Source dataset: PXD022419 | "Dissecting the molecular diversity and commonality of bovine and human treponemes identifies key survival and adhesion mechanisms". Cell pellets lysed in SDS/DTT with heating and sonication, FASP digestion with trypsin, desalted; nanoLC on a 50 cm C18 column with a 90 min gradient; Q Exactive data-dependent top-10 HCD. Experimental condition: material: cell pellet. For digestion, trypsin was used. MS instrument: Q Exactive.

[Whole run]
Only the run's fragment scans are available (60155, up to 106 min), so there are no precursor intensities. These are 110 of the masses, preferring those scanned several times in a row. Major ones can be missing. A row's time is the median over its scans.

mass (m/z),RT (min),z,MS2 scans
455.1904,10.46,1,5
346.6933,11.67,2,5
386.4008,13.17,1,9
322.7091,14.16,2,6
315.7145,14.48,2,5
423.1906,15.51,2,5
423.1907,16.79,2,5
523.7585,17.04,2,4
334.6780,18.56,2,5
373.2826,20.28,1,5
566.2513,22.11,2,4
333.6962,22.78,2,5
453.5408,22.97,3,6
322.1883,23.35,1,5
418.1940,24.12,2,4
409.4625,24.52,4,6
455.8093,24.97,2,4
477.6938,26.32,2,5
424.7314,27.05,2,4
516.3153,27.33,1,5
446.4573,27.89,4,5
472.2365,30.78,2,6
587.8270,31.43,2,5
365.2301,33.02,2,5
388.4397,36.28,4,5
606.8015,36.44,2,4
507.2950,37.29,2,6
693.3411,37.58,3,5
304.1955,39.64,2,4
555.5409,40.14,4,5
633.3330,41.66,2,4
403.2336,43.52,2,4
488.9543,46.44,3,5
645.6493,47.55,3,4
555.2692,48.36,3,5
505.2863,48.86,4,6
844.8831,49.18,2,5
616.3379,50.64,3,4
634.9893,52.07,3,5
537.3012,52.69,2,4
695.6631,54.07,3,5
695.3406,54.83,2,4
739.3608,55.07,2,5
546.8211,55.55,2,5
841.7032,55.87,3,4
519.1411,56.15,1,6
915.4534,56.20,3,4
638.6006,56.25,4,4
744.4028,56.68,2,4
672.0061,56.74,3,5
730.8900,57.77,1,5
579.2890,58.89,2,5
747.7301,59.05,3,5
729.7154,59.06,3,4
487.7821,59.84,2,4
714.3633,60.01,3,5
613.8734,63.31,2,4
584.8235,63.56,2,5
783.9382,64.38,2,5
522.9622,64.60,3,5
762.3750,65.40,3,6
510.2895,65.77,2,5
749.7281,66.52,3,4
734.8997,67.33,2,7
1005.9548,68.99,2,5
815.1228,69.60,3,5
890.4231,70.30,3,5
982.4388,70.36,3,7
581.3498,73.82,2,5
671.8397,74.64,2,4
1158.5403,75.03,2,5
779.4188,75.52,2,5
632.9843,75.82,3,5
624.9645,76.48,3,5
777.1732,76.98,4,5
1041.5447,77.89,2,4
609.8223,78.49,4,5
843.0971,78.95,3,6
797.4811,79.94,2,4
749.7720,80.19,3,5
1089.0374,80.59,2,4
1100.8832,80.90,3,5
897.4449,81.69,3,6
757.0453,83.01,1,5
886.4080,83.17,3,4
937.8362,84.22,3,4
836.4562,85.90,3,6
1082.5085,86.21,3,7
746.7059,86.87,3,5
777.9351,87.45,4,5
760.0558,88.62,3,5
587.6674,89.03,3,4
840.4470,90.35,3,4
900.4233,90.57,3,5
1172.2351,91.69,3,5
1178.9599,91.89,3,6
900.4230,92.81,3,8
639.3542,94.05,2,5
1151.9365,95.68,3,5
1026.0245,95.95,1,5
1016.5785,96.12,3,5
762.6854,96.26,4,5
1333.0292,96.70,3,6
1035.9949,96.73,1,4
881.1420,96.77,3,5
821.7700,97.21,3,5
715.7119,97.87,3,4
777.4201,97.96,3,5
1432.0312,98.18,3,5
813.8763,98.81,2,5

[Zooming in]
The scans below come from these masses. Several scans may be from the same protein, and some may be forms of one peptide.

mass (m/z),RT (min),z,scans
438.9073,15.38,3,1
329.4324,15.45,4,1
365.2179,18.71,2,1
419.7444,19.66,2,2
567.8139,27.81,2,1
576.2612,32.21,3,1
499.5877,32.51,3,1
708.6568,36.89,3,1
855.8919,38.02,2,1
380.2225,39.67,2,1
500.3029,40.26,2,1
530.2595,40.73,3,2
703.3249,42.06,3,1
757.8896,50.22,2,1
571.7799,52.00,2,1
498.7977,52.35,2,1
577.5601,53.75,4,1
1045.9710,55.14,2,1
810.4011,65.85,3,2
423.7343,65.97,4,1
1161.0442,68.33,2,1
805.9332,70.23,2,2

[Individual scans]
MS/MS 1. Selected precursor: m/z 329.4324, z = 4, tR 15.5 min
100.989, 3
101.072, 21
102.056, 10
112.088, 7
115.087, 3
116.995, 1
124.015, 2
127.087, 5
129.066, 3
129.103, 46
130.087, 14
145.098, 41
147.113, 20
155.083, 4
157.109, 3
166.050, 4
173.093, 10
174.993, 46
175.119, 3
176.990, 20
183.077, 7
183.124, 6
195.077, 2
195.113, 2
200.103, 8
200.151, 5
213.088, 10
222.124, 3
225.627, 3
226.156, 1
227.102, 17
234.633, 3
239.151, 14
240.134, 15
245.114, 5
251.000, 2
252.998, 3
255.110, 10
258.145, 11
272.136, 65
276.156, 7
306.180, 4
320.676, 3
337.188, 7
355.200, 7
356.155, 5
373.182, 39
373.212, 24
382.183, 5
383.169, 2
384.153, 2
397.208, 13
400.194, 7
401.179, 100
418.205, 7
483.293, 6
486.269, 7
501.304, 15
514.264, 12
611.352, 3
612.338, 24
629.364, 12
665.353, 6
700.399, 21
Peak assignments:
y_1: 147.11
y_2: 276.16
y_3: 373.21
y_4: 501.30
y_5: 629.36
y_6: 700.40
b_2: 272.14
b_3: 401.18
b_4: 514.26
y_1-H2O: 129.10
y_1-NH3: 130.09
y_2-H2O: 258.15
y_3-H2O: 355.20
y_4-H2O: 483.29
y_5-H2O: 611.35
y_5-NH3: 612.34
y_5-H2O²⁺: 306.18
b_2-NH3: 255.11
b_3-H2O: 383.17
b_3-NH3: 384.15
a_3: 373.18
a_4: 486.27
internal TA-CO: 145.10
internal TA-H2O: 155.08
internal TA: 173.09
internal AQ: 200.10
internal KP: 226.16
internal PE: 227.10
imm. Q: 101.07
imm. E: 102.06
imm. R-NH3: 112.09
Proposed sequence: RDEITAQKPEK, probability 99%
From: Large ribosomal subunit protein uL2 (rplB, A0A0B7GXP4, Treponema phagedenis)

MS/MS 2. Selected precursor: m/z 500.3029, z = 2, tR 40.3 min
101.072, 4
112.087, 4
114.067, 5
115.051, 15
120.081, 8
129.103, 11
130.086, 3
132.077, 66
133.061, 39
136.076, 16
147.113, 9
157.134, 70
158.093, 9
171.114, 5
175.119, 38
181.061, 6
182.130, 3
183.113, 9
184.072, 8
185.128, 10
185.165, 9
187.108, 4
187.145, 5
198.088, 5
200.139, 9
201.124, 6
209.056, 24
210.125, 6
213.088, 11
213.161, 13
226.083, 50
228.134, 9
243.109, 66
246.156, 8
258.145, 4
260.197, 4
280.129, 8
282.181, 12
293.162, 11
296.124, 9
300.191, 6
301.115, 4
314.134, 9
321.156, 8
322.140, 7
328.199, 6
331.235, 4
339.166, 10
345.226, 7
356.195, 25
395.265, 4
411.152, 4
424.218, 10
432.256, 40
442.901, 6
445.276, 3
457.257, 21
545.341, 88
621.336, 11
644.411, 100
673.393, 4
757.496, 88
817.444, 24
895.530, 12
Peak assignments:
y_1: 175.12
y_2: 246.16
y_3: 345.23
y_4: 432.26
y_5: 545.34
y_6: 644.41
y_7: 757.50
b_2: 243.11
b_3: 356.20
y_1-NH3: 158.09
b_2-NH3: 226.08
b_3-NH3: 339.17
a_3: 328.20
internal VA: 171.11
internal LS-H2O: 183.11
internal LV-CO: 185.17
internal SV: 187.11
internal LS: 201.12
internal LV: 213.16
internal SVA: 258.15
internal VLS-H2O: 282.18
internal VLS: 300.19
imm. Q: 101.07
imm. R-NH3: 112.09
Proposed sequence: NQLVLSVAR, probability 99%
From: OmpA family protein (FUT82_08765, A0A0B7GWQ9, Treponema phagedenis)
Further peaks fit a co-eluting peptide: AIGSLDNALK/2 at m/z 501.29, with y_1 147.11, b_2 185.13, y_2 260.20, y_3 331.24, y_4 445.28, y_6 673.39, y_8 817.44

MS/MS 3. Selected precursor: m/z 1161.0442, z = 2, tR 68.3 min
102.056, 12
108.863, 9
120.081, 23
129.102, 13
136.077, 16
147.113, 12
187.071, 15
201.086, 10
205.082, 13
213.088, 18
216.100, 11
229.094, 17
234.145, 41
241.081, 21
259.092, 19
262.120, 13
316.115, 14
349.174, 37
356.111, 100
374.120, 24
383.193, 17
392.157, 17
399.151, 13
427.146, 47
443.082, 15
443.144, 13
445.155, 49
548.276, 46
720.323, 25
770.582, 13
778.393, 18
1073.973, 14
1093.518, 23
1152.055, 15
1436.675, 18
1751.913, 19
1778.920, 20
Peak assignments:
y_1: 147.11
y_2: 234.15
y_3: 349.17
y_7: 778.39
y_9: 1093.52
b_2: 259.09
b_3: 374.12
b_4: 445.16
y_1-H2O: 129.10
b_2-H2O: 241.08
b_3-H2O: 356.11
b_4-H2O: 427.15
a_1: 102.06
precursor-H2O²⁺: 1152.06
internal DA: 187.07
internal NT: 216.10
internal EDA: 316.12
Proposed sequence: EEDAIGATVVQDWENTTIDSK, probability 90%
From: OmpA family protein (FUT82_08765, A0A0B7GWQ9, Treponema phagedenis)

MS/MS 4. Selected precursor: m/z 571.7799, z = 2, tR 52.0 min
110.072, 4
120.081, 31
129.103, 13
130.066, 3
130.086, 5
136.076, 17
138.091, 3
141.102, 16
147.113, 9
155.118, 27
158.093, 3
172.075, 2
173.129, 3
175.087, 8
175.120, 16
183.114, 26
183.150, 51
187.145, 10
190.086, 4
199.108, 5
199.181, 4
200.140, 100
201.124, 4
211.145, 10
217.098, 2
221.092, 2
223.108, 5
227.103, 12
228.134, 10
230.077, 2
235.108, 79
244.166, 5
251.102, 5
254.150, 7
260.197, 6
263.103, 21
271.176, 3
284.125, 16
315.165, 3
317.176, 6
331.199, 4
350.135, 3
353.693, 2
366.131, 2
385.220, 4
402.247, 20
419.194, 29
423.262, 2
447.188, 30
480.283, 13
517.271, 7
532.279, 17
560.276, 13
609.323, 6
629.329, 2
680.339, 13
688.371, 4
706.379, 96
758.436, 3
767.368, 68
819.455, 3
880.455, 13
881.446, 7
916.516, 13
Peak assignments:
y_1: 175.12
y_3: 402.25
y_4: 517.27
y_5: 680.34
y_6: 767.37
y_7: 880.46
b_2: 263.10
y_1-NH3: 158.09
y_2-NH3: 271.18
y_3-NH3: 385.22
a_2: 235.11
internal SYD: 366.13
imm. F: 120.08
imm. Y: 136.08
Proposed sequence: DFISYDNIR, probability 99%
From: Phosphoribosyl transferase domain protein (TPHV1_270013, A0A0B7GZG7, Treponema phagedenis)
Further peaks fit a co-eluting peptide: NIPIPEGYLK/2 at m/z 572.33, with y_1 147.11, b_2 228.13, y_2 260.20, y_3 423.26, y_4 480.28, y_5 609.32, y_6 706.38, y_8 916.52

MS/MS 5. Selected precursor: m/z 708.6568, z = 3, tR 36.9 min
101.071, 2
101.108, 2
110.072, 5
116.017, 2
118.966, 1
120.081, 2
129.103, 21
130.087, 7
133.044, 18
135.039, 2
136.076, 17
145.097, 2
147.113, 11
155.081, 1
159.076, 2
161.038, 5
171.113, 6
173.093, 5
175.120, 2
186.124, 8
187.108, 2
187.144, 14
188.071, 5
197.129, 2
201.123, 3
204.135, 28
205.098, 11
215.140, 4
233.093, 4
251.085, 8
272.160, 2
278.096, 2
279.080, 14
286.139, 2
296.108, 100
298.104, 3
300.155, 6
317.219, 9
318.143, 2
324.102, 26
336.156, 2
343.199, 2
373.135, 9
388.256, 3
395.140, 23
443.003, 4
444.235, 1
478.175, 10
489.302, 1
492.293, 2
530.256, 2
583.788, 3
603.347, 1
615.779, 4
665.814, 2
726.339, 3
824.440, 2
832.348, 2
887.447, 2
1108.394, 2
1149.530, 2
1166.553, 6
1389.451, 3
Peak assignments:
y_1: 147.11
y_2: 204.14
y_3: 317.22
y_4: 388.26
y_5: 489.30
y_6: 603.35
y_8: 887.45
y_12²⁺: 615.78
b_2: 324.10
b_3: 395.14
y_1-H2O: 129.10
y_1-NH3: 130.09
y_2-H2O: 186.12
y_2-NH3: 187.11
y_12-CH4SO: 1166.55
b_4-H2O: 478.18
a_1: 133.04
a_2: 296.11
internal AT-CO: 145.10
internal AT-H2O: 155.08
internal IG: 171.11
internal AT: 173.09
internal TI-CO: 187.14
internal TI-H2O: 197.13
internal TI: 215.14
internal TIG: 272.16
internal GEV: 286.14
internal IGE: 300.16
internal YAT-H2O: 318.14
internal YAT: 336.16
internal ATIG: 343.20
imm. K: 101.11
imm. H: 110.07
imm. Y: 136.08
Proposed sequence: C[+57.0215]YATIGEVGNGDHM[+15.9949]NTALGK, probability 99%
From: Large ribosomal subunit protein uL2 (rplB, A0A0B7GXP4, Treponema phagedenis)

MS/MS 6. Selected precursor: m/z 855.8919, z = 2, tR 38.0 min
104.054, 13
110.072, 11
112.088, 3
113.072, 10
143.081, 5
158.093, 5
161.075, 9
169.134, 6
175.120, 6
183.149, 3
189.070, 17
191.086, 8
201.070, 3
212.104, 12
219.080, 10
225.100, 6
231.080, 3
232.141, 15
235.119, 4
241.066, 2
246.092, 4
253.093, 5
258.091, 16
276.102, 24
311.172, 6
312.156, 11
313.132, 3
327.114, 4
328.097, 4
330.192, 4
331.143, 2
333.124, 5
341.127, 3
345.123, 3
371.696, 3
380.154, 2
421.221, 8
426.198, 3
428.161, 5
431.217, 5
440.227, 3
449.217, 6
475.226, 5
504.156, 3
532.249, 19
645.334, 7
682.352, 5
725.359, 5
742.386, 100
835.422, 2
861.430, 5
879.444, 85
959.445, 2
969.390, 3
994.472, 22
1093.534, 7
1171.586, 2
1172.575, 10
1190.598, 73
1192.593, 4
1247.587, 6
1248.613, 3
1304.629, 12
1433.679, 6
Peak assignments:
y_1: 175.12
y_2: 232.14
y_5: 475.23
y_6: 532.25
y_7: 645.33
y_8: 742.39
y_8²⁺: 371.70
y_9: 879.44
y_9²⁺: 440.23
y_10: 994.47
y_11: 1093.53
y_12: 1190.60
y_13: 1304.63
b_2: 189.07
b_3: 276.10
b_9: 969.39
y_1-NH3: 158.09
y_8-NH3: 725.36
y_9-H2O: 861.43
y_9-H2O²⁺: 431.22
y_12-H2O: 1172.58
b_3-H2O: 258.09
b_5-NH3: 504.16
a_2: 161.08
internal MS-CO: 191.09
internal MS-H2O: 201.07
internal NP: 212.10
internal MS: 219.08
internal DH-CO: 225.10
internal HP: 235.12
internal MN: 246.09
internal DH: 253.09
internal NPV: 311.17
internal PVD: 312.16
internal SMN: 333.12
internal NPVD: 426.20
internal PVDH: 449.22
imm. M: 104.05
imm. H: 110.07
imm. R-NH3: 112.09
Proposed sequence: GMSMNPVDHPLGGGEGR, probability 99%
From: Large ribosomal subunit protein uL2 (rplB, A0A0B7GXP4, Treponema phagedenis)

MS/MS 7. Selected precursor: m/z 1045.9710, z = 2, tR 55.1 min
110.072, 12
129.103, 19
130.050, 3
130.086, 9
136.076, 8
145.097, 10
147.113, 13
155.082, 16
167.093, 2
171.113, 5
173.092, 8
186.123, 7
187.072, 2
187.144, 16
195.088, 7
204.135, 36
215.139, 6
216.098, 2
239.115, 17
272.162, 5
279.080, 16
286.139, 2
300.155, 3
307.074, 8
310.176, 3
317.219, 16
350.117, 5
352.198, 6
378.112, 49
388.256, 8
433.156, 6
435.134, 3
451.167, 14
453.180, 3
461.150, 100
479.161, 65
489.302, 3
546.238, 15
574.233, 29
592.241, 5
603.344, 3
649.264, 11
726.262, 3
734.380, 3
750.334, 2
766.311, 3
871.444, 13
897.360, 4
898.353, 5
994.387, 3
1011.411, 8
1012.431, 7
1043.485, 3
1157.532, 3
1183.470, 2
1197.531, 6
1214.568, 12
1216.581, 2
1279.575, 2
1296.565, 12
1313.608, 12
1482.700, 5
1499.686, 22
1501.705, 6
Relative to scan 5, the neutral mass is about 33.02 Da lighter. Recurring here: scan 5's y_1, y_2, y_3, y_4, y_5 and y_6.
Peak assignments:
y_1: 147.11
y_2: 204.14
y_3: 317.22
y_4: 388.26
y_5: 489.30
y_6: 603.34
y_7: 734.38
y_8: 871.44
y_10: 1043.49
y_11: 1157.53
y_12: 1214.57
y_13: 1313.61
y_15: 1499.69
b_2: 307.07
b_3: 378.11
b_4: 479.16
b_5: 592.24
b_6: 649.26
y_1-H2O: 129.10
y_1-NH3: 130.09
y_2-H2O: 186.12
y_12-NH3: 1197.53
b_4-H2O: 461.15
b_5-H2O: 574.23
a_2: 279.08
a_3: 350.12
a_4: 451.17
internal AT-CO: 145.10
internal AT-H2O: 155.08
internal IG: 171.11
internal AT: 173.09
internal GE: 187.07
internal TI-CO: 187.14
internal TI: 215.14
internal NT: 216.10
internal TIG: 272.16
internal GEV: 286.14
internal IGE: 300.16
imm. H: 110.07
imm. Y: 136.08
Proposed sequence: C[+39.9949]YATIGEVGNGDHMNTALGK, probability 75%
From: Large ribosomal subunit protein uL2 (rplB, A0A0B7GXP4, Treponema phagedenis), if the peptide is right

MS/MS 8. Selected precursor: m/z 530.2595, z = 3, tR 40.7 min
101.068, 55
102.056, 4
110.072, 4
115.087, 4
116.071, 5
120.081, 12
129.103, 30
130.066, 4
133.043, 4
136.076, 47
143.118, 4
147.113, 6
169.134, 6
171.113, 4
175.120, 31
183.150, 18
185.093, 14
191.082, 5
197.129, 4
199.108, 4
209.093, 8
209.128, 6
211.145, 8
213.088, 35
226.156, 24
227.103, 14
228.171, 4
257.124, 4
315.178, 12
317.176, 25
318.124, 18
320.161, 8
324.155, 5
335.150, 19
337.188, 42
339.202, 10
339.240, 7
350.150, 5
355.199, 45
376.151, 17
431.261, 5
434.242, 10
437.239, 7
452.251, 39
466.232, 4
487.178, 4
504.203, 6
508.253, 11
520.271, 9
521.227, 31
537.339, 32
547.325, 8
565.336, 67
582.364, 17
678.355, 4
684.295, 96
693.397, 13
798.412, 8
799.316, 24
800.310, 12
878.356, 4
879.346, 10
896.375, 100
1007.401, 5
Peak assignments:
y_1: 175.12
y_2: 335.15
y_3: 521.23
y_4: 684.30
y_5: 799.32
y_6: 896.38
b_2: 226.16
b_3: 355.20
b_4: 452.25
b_5: 565.34
b_6: 693.40
y_2-NH3: 318.12
y_3-NH3: 504.20
y_6-H2O: 878.36
y_6-NH3: 879.35
y_7-NH3: 1007.40
b_2-NH3: 209.13
b_3-H2O: 337.19
b_4-H2O: 434.24
b_5-H2O: 547.33
a_5: 537.34
internal PI-CO: 183.15
internal PD-CO: 185.09
internal PE-CO: 199.11
internal PE-H2O: 209.09
internal PI: 211.15
internal PD: 213.09
internal PE: 227.10
internal PEP: 324.16
internal PIQ: 339.20
internal YW: 350.15
internal PDY: 376.15
internal PEPI: 437.24
imm. E: 102.06
imm. C(cam): 133.04
imm. Y: 136.08
Proposed sequence: KPEPIQPDYWC[+57.0215]R, probability 99%
From: Phosphoribosyl transferase domain protein (TPHV1_270013, A0A0B7GZG7, Treponema phagedenis)

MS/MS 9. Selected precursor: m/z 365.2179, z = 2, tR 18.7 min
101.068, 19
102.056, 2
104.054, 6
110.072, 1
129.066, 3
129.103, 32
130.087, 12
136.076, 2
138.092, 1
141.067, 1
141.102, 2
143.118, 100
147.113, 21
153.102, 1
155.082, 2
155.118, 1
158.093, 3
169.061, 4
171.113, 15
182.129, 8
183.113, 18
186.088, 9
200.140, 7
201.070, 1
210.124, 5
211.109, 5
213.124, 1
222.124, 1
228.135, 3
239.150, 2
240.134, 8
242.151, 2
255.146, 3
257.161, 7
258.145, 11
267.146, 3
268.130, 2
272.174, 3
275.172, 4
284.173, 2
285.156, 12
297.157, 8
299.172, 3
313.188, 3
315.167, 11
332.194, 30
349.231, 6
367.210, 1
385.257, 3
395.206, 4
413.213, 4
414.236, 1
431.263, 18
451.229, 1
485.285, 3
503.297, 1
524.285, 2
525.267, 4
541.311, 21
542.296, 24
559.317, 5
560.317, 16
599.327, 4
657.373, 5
Peak assignments:
y_1: 147.11
y_2: 275.17
y_3: 332.19
y_4: 431.26
y_5: 559.32
b_2: 171.11
b_3: 299.17
y_1-H2O: 129.10
y_1-NH3: 130.09
y_2-H2O: 257.16
y_2-NH3: 258.15
y_3-NH3: 315.17
y_4-NH3: 414.24
y_5-NH3: 542.30
b_2-H2O: 153.10
a_2: 143.12
internal GQ-CO: 158.09
internal GQ: 186.09
internal QV-CO: 200.14
internal QV: 228.14
internal LQ: 242.15
internal QVG: 285.16
internal QVGQ: 413.21
Proposed sequence: GLQVGQK, probability 99%
From: Large ribosomal subunit protein uL2 (rplB, A0A0B7GXP4, Treponema phagedenis)

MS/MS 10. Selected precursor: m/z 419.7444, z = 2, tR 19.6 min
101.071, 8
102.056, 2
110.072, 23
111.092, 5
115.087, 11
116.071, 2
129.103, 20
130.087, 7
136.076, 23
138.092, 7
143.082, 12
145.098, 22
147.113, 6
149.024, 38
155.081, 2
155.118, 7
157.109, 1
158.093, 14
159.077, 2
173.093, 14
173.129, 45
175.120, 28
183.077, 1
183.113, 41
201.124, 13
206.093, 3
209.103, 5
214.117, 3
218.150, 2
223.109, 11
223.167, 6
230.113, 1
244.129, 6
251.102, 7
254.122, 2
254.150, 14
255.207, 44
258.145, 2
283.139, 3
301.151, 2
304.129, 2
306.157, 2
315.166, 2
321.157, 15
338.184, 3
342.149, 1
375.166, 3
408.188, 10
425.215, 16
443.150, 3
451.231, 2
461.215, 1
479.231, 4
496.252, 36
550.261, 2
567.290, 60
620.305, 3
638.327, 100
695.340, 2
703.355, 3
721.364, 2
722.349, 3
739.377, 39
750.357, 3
Peak assignments: nothing assigned
Proposed sequence: no confident match
Part of the spectrum fits: VTAAASYR/2 at m/z 419.73, with y_1 175.12, b_2 201.12, y_2 338.18, y_3 425.22, y_4 496.25, y_5 567.29, y_6 638.33, y_7 739.38

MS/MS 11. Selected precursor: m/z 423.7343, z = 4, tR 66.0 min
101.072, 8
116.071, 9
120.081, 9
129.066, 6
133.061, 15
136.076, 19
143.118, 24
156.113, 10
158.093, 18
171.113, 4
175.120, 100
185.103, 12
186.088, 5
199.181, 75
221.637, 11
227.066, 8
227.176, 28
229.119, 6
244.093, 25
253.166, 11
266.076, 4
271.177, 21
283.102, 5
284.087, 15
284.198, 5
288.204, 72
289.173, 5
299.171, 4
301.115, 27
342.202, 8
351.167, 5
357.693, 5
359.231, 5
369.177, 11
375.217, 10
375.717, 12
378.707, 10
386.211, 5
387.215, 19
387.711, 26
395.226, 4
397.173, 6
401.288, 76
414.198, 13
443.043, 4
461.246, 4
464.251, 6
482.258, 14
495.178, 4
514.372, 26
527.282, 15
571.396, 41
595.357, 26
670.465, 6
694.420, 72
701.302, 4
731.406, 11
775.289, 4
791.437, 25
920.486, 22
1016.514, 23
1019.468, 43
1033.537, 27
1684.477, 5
Peak assignments:
y_1: 175.12
y_2: 288.20
b_2: 186.09
b_3: 299.17
b_4: 414.20
b_4-NH3: 397.17
a_1: 101.07
a_2: 158.09
a_3: 271.18
imm. F: 120.08
imm. Y: 136.08
Proposed sequence: QGIDDGFLAPYKVLR, probability 60%
From: Type I restriction enzyme R subunit (HNP76_000557, A0A7W8LLC6, Treponema ruminis), if the peptide is right

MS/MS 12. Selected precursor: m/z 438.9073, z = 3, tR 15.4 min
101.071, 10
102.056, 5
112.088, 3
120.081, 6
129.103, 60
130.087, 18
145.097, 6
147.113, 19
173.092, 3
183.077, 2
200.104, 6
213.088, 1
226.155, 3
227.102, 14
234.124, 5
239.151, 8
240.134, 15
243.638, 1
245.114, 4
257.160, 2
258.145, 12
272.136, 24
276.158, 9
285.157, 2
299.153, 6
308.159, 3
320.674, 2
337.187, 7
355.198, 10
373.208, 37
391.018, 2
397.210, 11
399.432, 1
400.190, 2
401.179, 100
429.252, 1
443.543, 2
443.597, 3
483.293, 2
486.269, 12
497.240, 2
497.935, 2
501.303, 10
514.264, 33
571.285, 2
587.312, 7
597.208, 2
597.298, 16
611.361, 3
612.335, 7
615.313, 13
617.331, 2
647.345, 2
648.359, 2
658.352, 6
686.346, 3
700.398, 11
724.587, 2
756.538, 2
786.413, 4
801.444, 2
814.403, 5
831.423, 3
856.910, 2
Same neutral mass as scan 1, at another charge and at about the same time. Shared peaks include scan 1's b_2, b_3, b_4, y_1, y_2, y_3, y_4 and y_6.
Peak assignments:
y_1: 147.11
y_2: 276.16
y_3: 373.21
y_4: 501.30
y_6: 700.40
y_7: 801.44
b_2: 272.14
b_3: 401.18
b_4: 514.26
b_5: 615.31
b_5²⁺: 308.16
b_6: 686.35
b_7: 814.40
y_1-H2O: 129.10
y_1-NH3: 130.09
y_2-H2O: 258.15
y_3-H2O: 355.20
y_4-H2O: 483.29
y_5-NH3: 612.34
y_10-NH3²⁺: 571.29
b_4-NH3: 497.24
b_5-H2O: 597.30
b_5-H2O²⁺: 299.15
a_4: 486.27
a_5: 587.31
a_6: 658.35
a_7: 786.41
internal TA-CO: 145.10
internal TA: 173.09
internal AQ: 200.10
internal KP: 226.16
internal PE: 227.10
internal QK: 257.16
imm. Q: 101.07
imm. E: 102.06
imm. R-NH3: 112.09
Proposed sequence: RDEITAQKPEK, probability 99%
From: Large ribosomal subunit protein uL2 (rplB, A0A0B7GXP4, Treponema phagedenis)

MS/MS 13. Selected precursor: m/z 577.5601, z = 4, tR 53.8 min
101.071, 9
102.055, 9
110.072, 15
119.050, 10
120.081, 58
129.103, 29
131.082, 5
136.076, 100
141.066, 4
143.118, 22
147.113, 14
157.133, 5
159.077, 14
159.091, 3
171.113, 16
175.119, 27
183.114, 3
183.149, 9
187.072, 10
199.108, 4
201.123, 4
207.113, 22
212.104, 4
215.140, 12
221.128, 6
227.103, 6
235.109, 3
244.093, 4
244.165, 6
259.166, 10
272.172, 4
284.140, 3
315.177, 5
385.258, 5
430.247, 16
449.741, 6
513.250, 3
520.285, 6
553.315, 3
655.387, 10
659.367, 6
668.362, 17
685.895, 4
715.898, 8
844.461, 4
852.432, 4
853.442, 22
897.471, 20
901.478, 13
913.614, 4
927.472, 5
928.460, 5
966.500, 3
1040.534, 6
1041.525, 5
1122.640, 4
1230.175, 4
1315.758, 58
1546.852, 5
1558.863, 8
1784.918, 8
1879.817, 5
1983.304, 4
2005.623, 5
Peak assignments:
y_1: 175.12
y_3: 385.26
y_6: 655.39
y_11: 1315.76
y_12²⁺: 715.90
y_13: 1558.86
y_13³⁺: 520.29
y_14²⁺: 844.46
y_15²⁺: 901.48
b_2: 235.11
y_15-NH3: 1784.92
a_2: 207.11
imm. E: 102.06
imm. Y: 136.08
Proposed sequence: YASALNEKDYRDIIGVNPLR, probability 90%
From: OmpA family protein (FUT82_08765, A0A0B7GWQ9, Treponema phagedenis)

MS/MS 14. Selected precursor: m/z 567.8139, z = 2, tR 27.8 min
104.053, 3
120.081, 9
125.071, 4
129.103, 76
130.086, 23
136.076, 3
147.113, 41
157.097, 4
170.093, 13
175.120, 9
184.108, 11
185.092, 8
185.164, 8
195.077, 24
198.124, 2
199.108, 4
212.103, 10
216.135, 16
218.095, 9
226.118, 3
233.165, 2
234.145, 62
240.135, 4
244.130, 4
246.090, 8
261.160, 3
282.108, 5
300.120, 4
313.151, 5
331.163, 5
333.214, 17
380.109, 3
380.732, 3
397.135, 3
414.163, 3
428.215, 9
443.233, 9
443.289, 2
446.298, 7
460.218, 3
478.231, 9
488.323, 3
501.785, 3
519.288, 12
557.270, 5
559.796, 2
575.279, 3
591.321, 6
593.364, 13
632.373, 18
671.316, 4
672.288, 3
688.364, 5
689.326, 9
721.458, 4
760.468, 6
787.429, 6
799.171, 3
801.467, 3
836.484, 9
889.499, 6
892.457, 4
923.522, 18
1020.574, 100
Peak assignments:
y_1: 147.11
y_2: 234.15
y_3: 333.21
y_4: 446.30
y_5: 593.36
y_6: 721.46
y_7: 836.48
y_8: 923.52
y_9: 1020.57
b_2: 212.10
b_4: 414.16
b_6: 689.33
y_1-H2O: 129.10
y_1-NH3: 130.09
y_2-H2O: 216.14
y_9-H2O²⁺: 501.79
b_2-NH3: 195.08
b_3-NH3: 282.11
b_4-NH3: 397.14
b_6-H2O: 671.32
a_2: 184.11
internal PS-CO: 157.10
internal PS: 185.09
internal FI-CO: 233.17
internal DK: 244.13
internal FI: 261.16
internal PSD: 300.12
internal SDK-H2O: 313.15
internal SDK: 331.16
internal PSDK: 428.22
internal SDKF: 478.23
internal KFIV: 488.32
internal PSDKFI: 688.36
imm. F: 120.08
Proposed sequence: NPSDKFIVSK, probability 99%
From: Large ribosomal subunit protein uL2 (rplB, A0A0B7GXP4, Treponema phagedenis)

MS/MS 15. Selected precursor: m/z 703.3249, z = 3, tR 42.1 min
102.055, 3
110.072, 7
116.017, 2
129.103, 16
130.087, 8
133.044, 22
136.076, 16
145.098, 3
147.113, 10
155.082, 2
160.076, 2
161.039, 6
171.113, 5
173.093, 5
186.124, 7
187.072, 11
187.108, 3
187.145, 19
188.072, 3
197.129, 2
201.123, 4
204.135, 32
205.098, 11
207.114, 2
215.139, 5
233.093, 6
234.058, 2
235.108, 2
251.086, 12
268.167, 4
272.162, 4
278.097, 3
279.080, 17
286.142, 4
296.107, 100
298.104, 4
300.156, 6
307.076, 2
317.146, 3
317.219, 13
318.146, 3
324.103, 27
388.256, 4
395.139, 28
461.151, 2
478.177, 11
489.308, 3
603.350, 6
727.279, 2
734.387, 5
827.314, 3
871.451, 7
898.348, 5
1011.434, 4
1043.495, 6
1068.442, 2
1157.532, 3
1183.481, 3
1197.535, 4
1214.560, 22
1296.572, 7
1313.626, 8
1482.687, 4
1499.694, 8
Relative to scan 5, this peptide measures about 16.00 Da lighter. The peaks in common include that scan's b_2, b_3, y_1, y_2, y_3, y_4, y_5 and y_6. Shifted by that mass: that scan's y_8 to 871.45.
Peak assignments:
y_1: 147.11
y_2: 204.14
y_3: 317.22
y_4: 388.26
y_5: 489.31
y_6: 603.35
y_7: 734.39
y_8: 871.45
y_10: 1043.50
y_11: 1157.53
y_12: 1214.56
y_13: 1313.63
y_15: 1499.69
b_2: 324.10
b_3: 395.14
y_1-H2O: 129.10
y_1-NH3: 130.09
y_2-H2O: 186.12
y_2-NH3: 187.11
y_12-NH3: 1197.54
b_4-H2O: 478.18
a_1: 133.04
a_2: 296.11
internal AT-CO: 145.10
internal AT-H2O: 155.08
internal IG: 171.11
internal AT: 173.09
internal GE: 187.07
internal TI-CO: 187.15
internal TI-H2O: 197.13
internal YA-CO: 207.11
internal TI: 215.14
internal YA: 235.11
internal TIG: 272.16
internal GEV: 286.14
internal IGE: 300.16
imm. E: 102.06
imm. H: 110.07
imm. Y: 136.08
Proposed sequence: C[+57.0215]YATIGEVGNGDHMNTALGK, probability 99%
From: Large ribosomal subunit protein uL2 (rplB, A0A0B7GXP4, Treponema phagedenis)

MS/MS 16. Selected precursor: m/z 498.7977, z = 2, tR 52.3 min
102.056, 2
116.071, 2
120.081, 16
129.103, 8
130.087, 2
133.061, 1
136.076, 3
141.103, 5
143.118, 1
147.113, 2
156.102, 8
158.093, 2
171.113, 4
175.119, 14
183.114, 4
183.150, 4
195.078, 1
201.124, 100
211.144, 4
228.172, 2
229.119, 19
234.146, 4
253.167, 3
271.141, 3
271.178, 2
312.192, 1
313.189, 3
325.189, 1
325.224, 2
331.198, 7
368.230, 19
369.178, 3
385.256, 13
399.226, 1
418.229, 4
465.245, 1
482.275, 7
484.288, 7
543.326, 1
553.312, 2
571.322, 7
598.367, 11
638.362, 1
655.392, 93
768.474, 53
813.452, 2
Compared with scan 13, this peptide measures about 1310.63 Da lighter. Shared peaks include that scan's y_1, y_3 and y_6.
Peak assignments:
y_1: 175.12
y_3: 385.26
y_5: 598.37
y_6: 655.39
y_7: 768.47
b_2: 229.12
b_4: 399.23
y_1-NH3: 158.09
y_2-NH3: 271.18
y_3-NH3: 368.23
y_4-NH3: 482.28
y_6-NH3: 638.36
a_2: 201.12
internal IG-CO: 143.12
internal IG: 171.11
internal PL-CO: 183.15
internal PL: 211.14
internal GVN: 271.14
internal NPL: 325.19
Proposed sequence: DIIGVNPLR, probability 99%
From: OmpA family protein (FUT82_08765, A0A0B7GWQ9, Treponema phagedenis)
Further peaks fit a co-eluting peptide: IRVDSIEFLSPSK/3 at m/z 497.61, with y_1 147.11, y_2 234.15, y_3 331.20, y_4 418.23, b_4 484.29, b_5 571.32, b_7 813.45

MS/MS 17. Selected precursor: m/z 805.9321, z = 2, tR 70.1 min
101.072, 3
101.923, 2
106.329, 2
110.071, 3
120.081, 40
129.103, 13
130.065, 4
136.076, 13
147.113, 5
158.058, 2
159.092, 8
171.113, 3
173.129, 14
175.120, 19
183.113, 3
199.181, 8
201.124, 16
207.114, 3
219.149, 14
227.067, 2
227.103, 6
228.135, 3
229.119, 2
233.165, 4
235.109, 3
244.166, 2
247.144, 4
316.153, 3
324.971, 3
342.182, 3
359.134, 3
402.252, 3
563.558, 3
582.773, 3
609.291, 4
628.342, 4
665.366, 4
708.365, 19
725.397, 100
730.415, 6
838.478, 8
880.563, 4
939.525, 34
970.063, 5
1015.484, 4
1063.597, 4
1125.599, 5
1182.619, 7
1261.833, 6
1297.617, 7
Peak assignments:
y_1: 175.12
y_3: 402.25
y_5: 628.34
y_6: 725.40
y_7: 838.48
y_8: 939.53
y_9: 1125.60
y_10: 1182.62
b_2: 201.12
y_6-NH3: 708.37
b_2-H2O: 183.11
a_2: 173.13
internal PE: 227.10
internal NL: 228.14
internal ID: 229.12
internal SID: 316.15
internal DGW: 359.13
imm. W: 159.09
Proposed sequence: ISIDGWTLPPENLR, probability 99%
From: Phosphoribosyl transferase domain protein (TPHV1_270013, A0A0B7GZG7, Treponema phagedenis)

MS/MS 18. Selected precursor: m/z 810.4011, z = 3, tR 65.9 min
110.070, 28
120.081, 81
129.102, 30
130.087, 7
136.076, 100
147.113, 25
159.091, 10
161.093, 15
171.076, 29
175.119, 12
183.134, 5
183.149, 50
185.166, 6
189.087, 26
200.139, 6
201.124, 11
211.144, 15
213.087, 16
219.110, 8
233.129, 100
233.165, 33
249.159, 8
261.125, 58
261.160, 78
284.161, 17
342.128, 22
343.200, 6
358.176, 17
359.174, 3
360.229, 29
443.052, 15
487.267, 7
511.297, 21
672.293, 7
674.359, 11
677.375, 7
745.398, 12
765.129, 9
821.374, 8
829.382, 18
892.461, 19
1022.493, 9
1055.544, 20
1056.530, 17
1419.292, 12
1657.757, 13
Peak assignments:
y_1: 147.11
y_4: 511.30
y_5: 674.36
y_6: 745.40
y_7: 892.46
y_13: 1657.76
y_13²⁺: 829.38
b_2: 189.09
y_1-H2O: 129.10
y_1-NH3: 130.09
b_2-H2O: 171.08
b_3-H2O: 284.16
a_2: 161.09
internal LP-CO: 183.15
internal SL: 201.12
internal LP: 211.14
internal PD: 213.09
internal FA: 219.11
internal PY-CO: 233.13
internal PY: 261.13
internal PDE: 342.13
internal PYP: 358.18
imm. H: 110.07
imm. F: 120.08
imm. Y: 136.08
Proposed sequence: TSLPYPLPDENFYFAYHNIK, probability 90%
From: OmpA family protein (FUT82_08765, A0A0B7GWQ9, Treponema phagedenis)

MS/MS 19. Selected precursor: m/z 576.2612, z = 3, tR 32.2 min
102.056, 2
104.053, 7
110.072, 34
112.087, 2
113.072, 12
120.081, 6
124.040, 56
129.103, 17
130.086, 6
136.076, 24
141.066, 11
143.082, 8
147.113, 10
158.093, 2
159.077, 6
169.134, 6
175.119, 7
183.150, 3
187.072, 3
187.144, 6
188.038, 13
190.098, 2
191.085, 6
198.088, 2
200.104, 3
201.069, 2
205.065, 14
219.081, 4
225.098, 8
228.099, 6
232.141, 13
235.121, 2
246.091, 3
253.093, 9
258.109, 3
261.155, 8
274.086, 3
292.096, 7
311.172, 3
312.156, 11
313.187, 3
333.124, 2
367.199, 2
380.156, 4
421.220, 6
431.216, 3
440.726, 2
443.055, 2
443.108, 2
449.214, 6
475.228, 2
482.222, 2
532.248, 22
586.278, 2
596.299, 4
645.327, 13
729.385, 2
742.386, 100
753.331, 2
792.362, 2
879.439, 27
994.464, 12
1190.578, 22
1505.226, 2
Compared with scan 6, this peptide measures about 15.99 Da heavier. Shared peaks include that scan's y_2, y_5, y_6, y_7, y_8, y_9, y_10 and y_12. Shifted by that mass: scan 6's b_2 to 205.07, b_3 to 292.10.
Peak assignments:
y_1: 175.12
y_2: 232.14
y_5: 475.23
y_6: 532.25
y_7: 645.33
y_8: 742.39
y_9: 879.44
y_10: 994.46
y_12: 1190.58
b_2: 205.07
b_3: 292.10
y_1-NH3: 158.09
y_6-NH3²⁺: 258.11
y_9-H2O²⁺: 431.22
y_15-NH3²⁺: 753.33
b_2-CH4SO: 141.07
b_3-CH4SO: 228.10
b_3-H2O: 274.09
internal GE-CO: 159.08
internal GE: 187.07
internal SM-CO: 191.09
internal SM-H2O: 201.07
internal SM: 219.08
internal DH-CO: 225.10
internal HP: 235.12
internal MN: 246.09
internal DH: 253.09
internal NPV: 311.17
internal PVD: 312.16
internal SMN: 333.12
internal PVDH: 449.21
imm. E: 102.06
imm. M: 104.05
imm. H: 110.07
imm. R-NH3: 112.09
Proposed sequence: GM[+15.9949]SMNPVDHPLGGGEGR, probability 99%
From: Large ribosomal subunit protein uL2 (rplB, A0A0B7GXP4, Treponema phagedenis)

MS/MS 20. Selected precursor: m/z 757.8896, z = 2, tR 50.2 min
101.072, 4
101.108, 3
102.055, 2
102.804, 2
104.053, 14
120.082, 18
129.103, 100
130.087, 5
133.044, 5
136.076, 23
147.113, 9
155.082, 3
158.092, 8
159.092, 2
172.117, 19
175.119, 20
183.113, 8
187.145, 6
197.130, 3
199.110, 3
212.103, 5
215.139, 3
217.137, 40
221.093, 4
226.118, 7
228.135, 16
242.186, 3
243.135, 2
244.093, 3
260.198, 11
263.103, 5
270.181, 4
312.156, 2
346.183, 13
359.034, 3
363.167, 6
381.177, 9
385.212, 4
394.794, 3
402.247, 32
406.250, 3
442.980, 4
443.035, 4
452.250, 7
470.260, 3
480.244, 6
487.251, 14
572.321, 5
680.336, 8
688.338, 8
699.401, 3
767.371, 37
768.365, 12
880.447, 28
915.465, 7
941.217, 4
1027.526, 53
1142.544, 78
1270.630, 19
Relative to scan 4, the neutral mass is about 372.22 Da heavier. Recurring here: that scan's y_1, y_3, y_5, y_6 and y_7.
Peak assignments:
y_1: 175.12
y_3: 402.25
y_5: 680.34
y_6: 767.37
y_7: 880.45
y_8: 1027.53
y_9: 1142.54
y_10: 1270.63
y_1-NH3: 158.09
a_2: 217.14
internal NI: 228.14
internal IK: 242.19
internal DF: 263.10
imm. K: 101.11
imm. M: 104.05
imm. F: 120.08
imm. Y: 136.08
Proposed sequence: MIKDFISYDNIR, probability 99%
From: Phosphoribosyl transferase domain protein (TPHV1_270013, A0A0B7GZG7, Treponema phagedenis)

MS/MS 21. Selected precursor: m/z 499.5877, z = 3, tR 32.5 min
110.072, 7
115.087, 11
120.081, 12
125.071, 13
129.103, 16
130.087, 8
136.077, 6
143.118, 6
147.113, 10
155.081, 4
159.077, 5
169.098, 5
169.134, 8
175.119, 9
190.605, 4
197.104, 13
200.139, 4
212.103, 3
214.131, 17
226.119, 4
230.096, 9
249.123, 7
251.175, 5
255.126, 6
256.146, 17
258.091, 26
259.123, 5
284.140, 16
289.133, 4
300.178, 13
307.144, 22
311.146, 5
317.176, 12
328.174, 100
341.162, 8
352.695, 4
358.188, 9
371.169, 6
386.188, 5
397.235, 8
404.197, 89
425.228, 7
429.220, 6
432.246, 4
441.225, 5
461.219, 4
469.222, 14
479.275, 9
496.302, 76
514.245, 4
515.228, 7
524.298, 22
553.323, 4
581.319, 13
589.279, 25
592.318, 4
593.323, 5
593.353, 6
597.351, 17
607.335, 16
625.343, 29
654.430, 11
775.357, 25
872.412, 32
Peak assignments:
y_1: 147.11
y_2: 307.14
y_3: 404.20
y_5: 589.28
y_6: 775.36
y_7: 872.41
b_2: 214.13
b_3: 328.17
b_4: 425.23
b_5: 524.30
b_6: 625.34
y_1-H2O: 129.10
y_1-NH3: 130.09
y_2-H2O: 289.13
y_3-H2O: 386.19
y_4-H2O: 514.25
y_4-NH3: 515.23
b_2-NH3: 197.10
b_3-NH3: 311.15
b_6-H2O: 607.34
b_7-H2O²⁺: 352.70
a_3: 300.18
a_4: 397.24
a_5: 496.30
a_6: 597.35
internal NP: 212.10
internal QP: 226.12
internal PC[+57.0215]-CO: 230.10
internal PW-CO: 256.15
internal PC[+57.0215]: 258.09
internal PW: 284.14
internal PWG: 341.16
internal PWGQ: 469.22
Proposed sequence: GRNPVTPWGQPC[+57.0215]K, probability 99%
From: Large ribosomal subunit protein uL2 (rplB, A0A0B7GXP4, Treponema phagedenis)

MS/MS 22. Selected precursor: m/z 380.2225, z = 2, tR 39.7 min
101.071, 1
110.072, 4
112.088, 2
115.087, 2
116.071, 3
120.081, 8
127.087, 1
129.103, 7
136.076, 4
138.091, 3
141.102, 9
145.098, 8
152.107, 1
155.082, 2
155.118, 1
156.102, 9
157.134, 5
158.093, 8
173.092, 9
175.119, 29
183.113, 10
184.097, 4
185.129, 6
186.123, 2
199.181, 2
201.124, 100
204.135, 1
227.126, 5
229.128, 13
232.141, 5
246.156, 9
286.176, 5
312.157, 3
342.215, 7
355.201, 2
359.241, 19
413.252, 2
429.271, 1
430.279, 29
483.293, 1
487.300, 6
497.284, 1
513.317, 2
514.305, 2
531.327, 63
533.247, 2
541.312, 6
Peak assignments:
y_1: 175.12
y_2: 246.16
y_3: 359.24
y_4: 430.28
y_5: 531.33
y_1-NH3: 158.09
y_2-NH3: 229.13
y_3-NH3: 342.22
y_4-NH3: 413.25
y_5-H2O: 513.32
y_5-NH3: 514.31
b_3-H2O: 312.16
a_2: 201.12
internal TA-CO: 145.10
internal TA-H2O: 155.08
internal AL-CO: 157.13
internal TA: 173.09
internal AL: 185.13
internal LTA: 286.18
imm. R-NH3: 112.09
Proposed sequence: DLTALAR, probability 90%

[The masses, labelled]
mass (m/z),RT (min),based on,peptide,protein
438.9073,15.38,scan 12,RDEITAQKPEK,rplB
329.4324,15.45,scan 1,RDEITAQKPEK,rplB
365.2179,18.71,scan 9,GLQVGQK,rplB
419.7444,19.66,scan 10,not assigned,-
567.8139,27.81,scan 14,NPSDKFIVSK,rplB
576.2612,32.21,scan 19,GM[+15.9949]SMNPVDHPLGGGEGR,rplB
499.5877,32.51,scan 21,GRNPVTPWGQPC[+57.0215]K,rplB
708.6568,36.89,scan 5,C[+57.0215]YATIGEVGNGDHM[+15.9949]NTALGK,rplB
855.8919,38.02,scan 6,GMSMNPVDHPLGGGEGR,rplB
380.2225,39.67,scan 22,DLTALAR,-
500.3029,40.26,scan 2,NQLVLSVAR,OmpA family protein (A0A0B7GWQ9)
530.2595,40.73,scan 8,KPEPIQPDYWC[+57.0215]R,Phosphoribosyl transferase domain protein (A0A0B7GZG7)
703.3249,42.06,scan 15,C[+57.0215]YATIGEVGNGDHMNTALGK,rplB
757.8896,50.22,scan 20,MIKDFISYDNIR,Phosphoribosyl transferase domain protein (A0A0B7GZG7)
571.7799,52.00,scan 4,DFISYDNIR,Phosphoribosyl transferase domain protein (A0A0B7GZG7)
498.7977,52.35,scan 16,DIIGVNPLR,OmpA family protein (A0A0B7GWQ9)
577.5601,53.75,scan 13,YASALNEKDYRDIIGVNPLR,OmpA family protein (A0A0B7GWQ9)
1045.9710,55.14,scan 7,C[+39.9949]YATIGEVGNGDHMNTALGK (uncertain),"rplB, if the peptide is right"
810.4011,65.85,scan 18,TSLPYPLPDENFYFAYHNIK,OmpA family protein (A0A0B7GWQ9)
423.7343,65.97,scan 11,QGIDDGFLAPYKVLR (uncertain),"Type I restriction enzyme R subunit (A0A7W8LLC6), if the peptide is right"
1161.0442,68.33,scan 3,EEDAIGATVVQDWENTTIDSK,OmpA family protein (A0A0B7GWQ9)
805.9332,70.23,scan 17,ISIDGWTLPPENLR,Phosphoribosyl transferase domain protein (A0A0B7GZG7)

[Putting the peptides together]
- Scans 1, 5, 6, 9, 12, 14, 15, 19 and 21: 6 peptides of Large ribosomal subunit protein uL2 (rplB, A0A0B7GXP4, Treponema phagedenis). These scans cover residues 21-31, 109-115, 188-207, 222-238, 241-253 and 262-271 of its 273 residues. Scan 7 may belong here too.
- Scans 2, 3, 13, 16 and 18: 5 peptides of OmpA family protein (FUT82_08765, A0A0B7GWQ9, Treponema phagedenis). These scans cover residues 22-42, 216-235, 285-304 and 378-386 of its 437 residues.
- Scans 4, 8, 17 and 20: 4 peptides of Phosphoribosyl transferase domain protein (TPHV1_270013, A0A0B7GZG7, Treponema phagedenis). These scans cover residues 1-12, 79-92 and 141-152 of its 202 residues.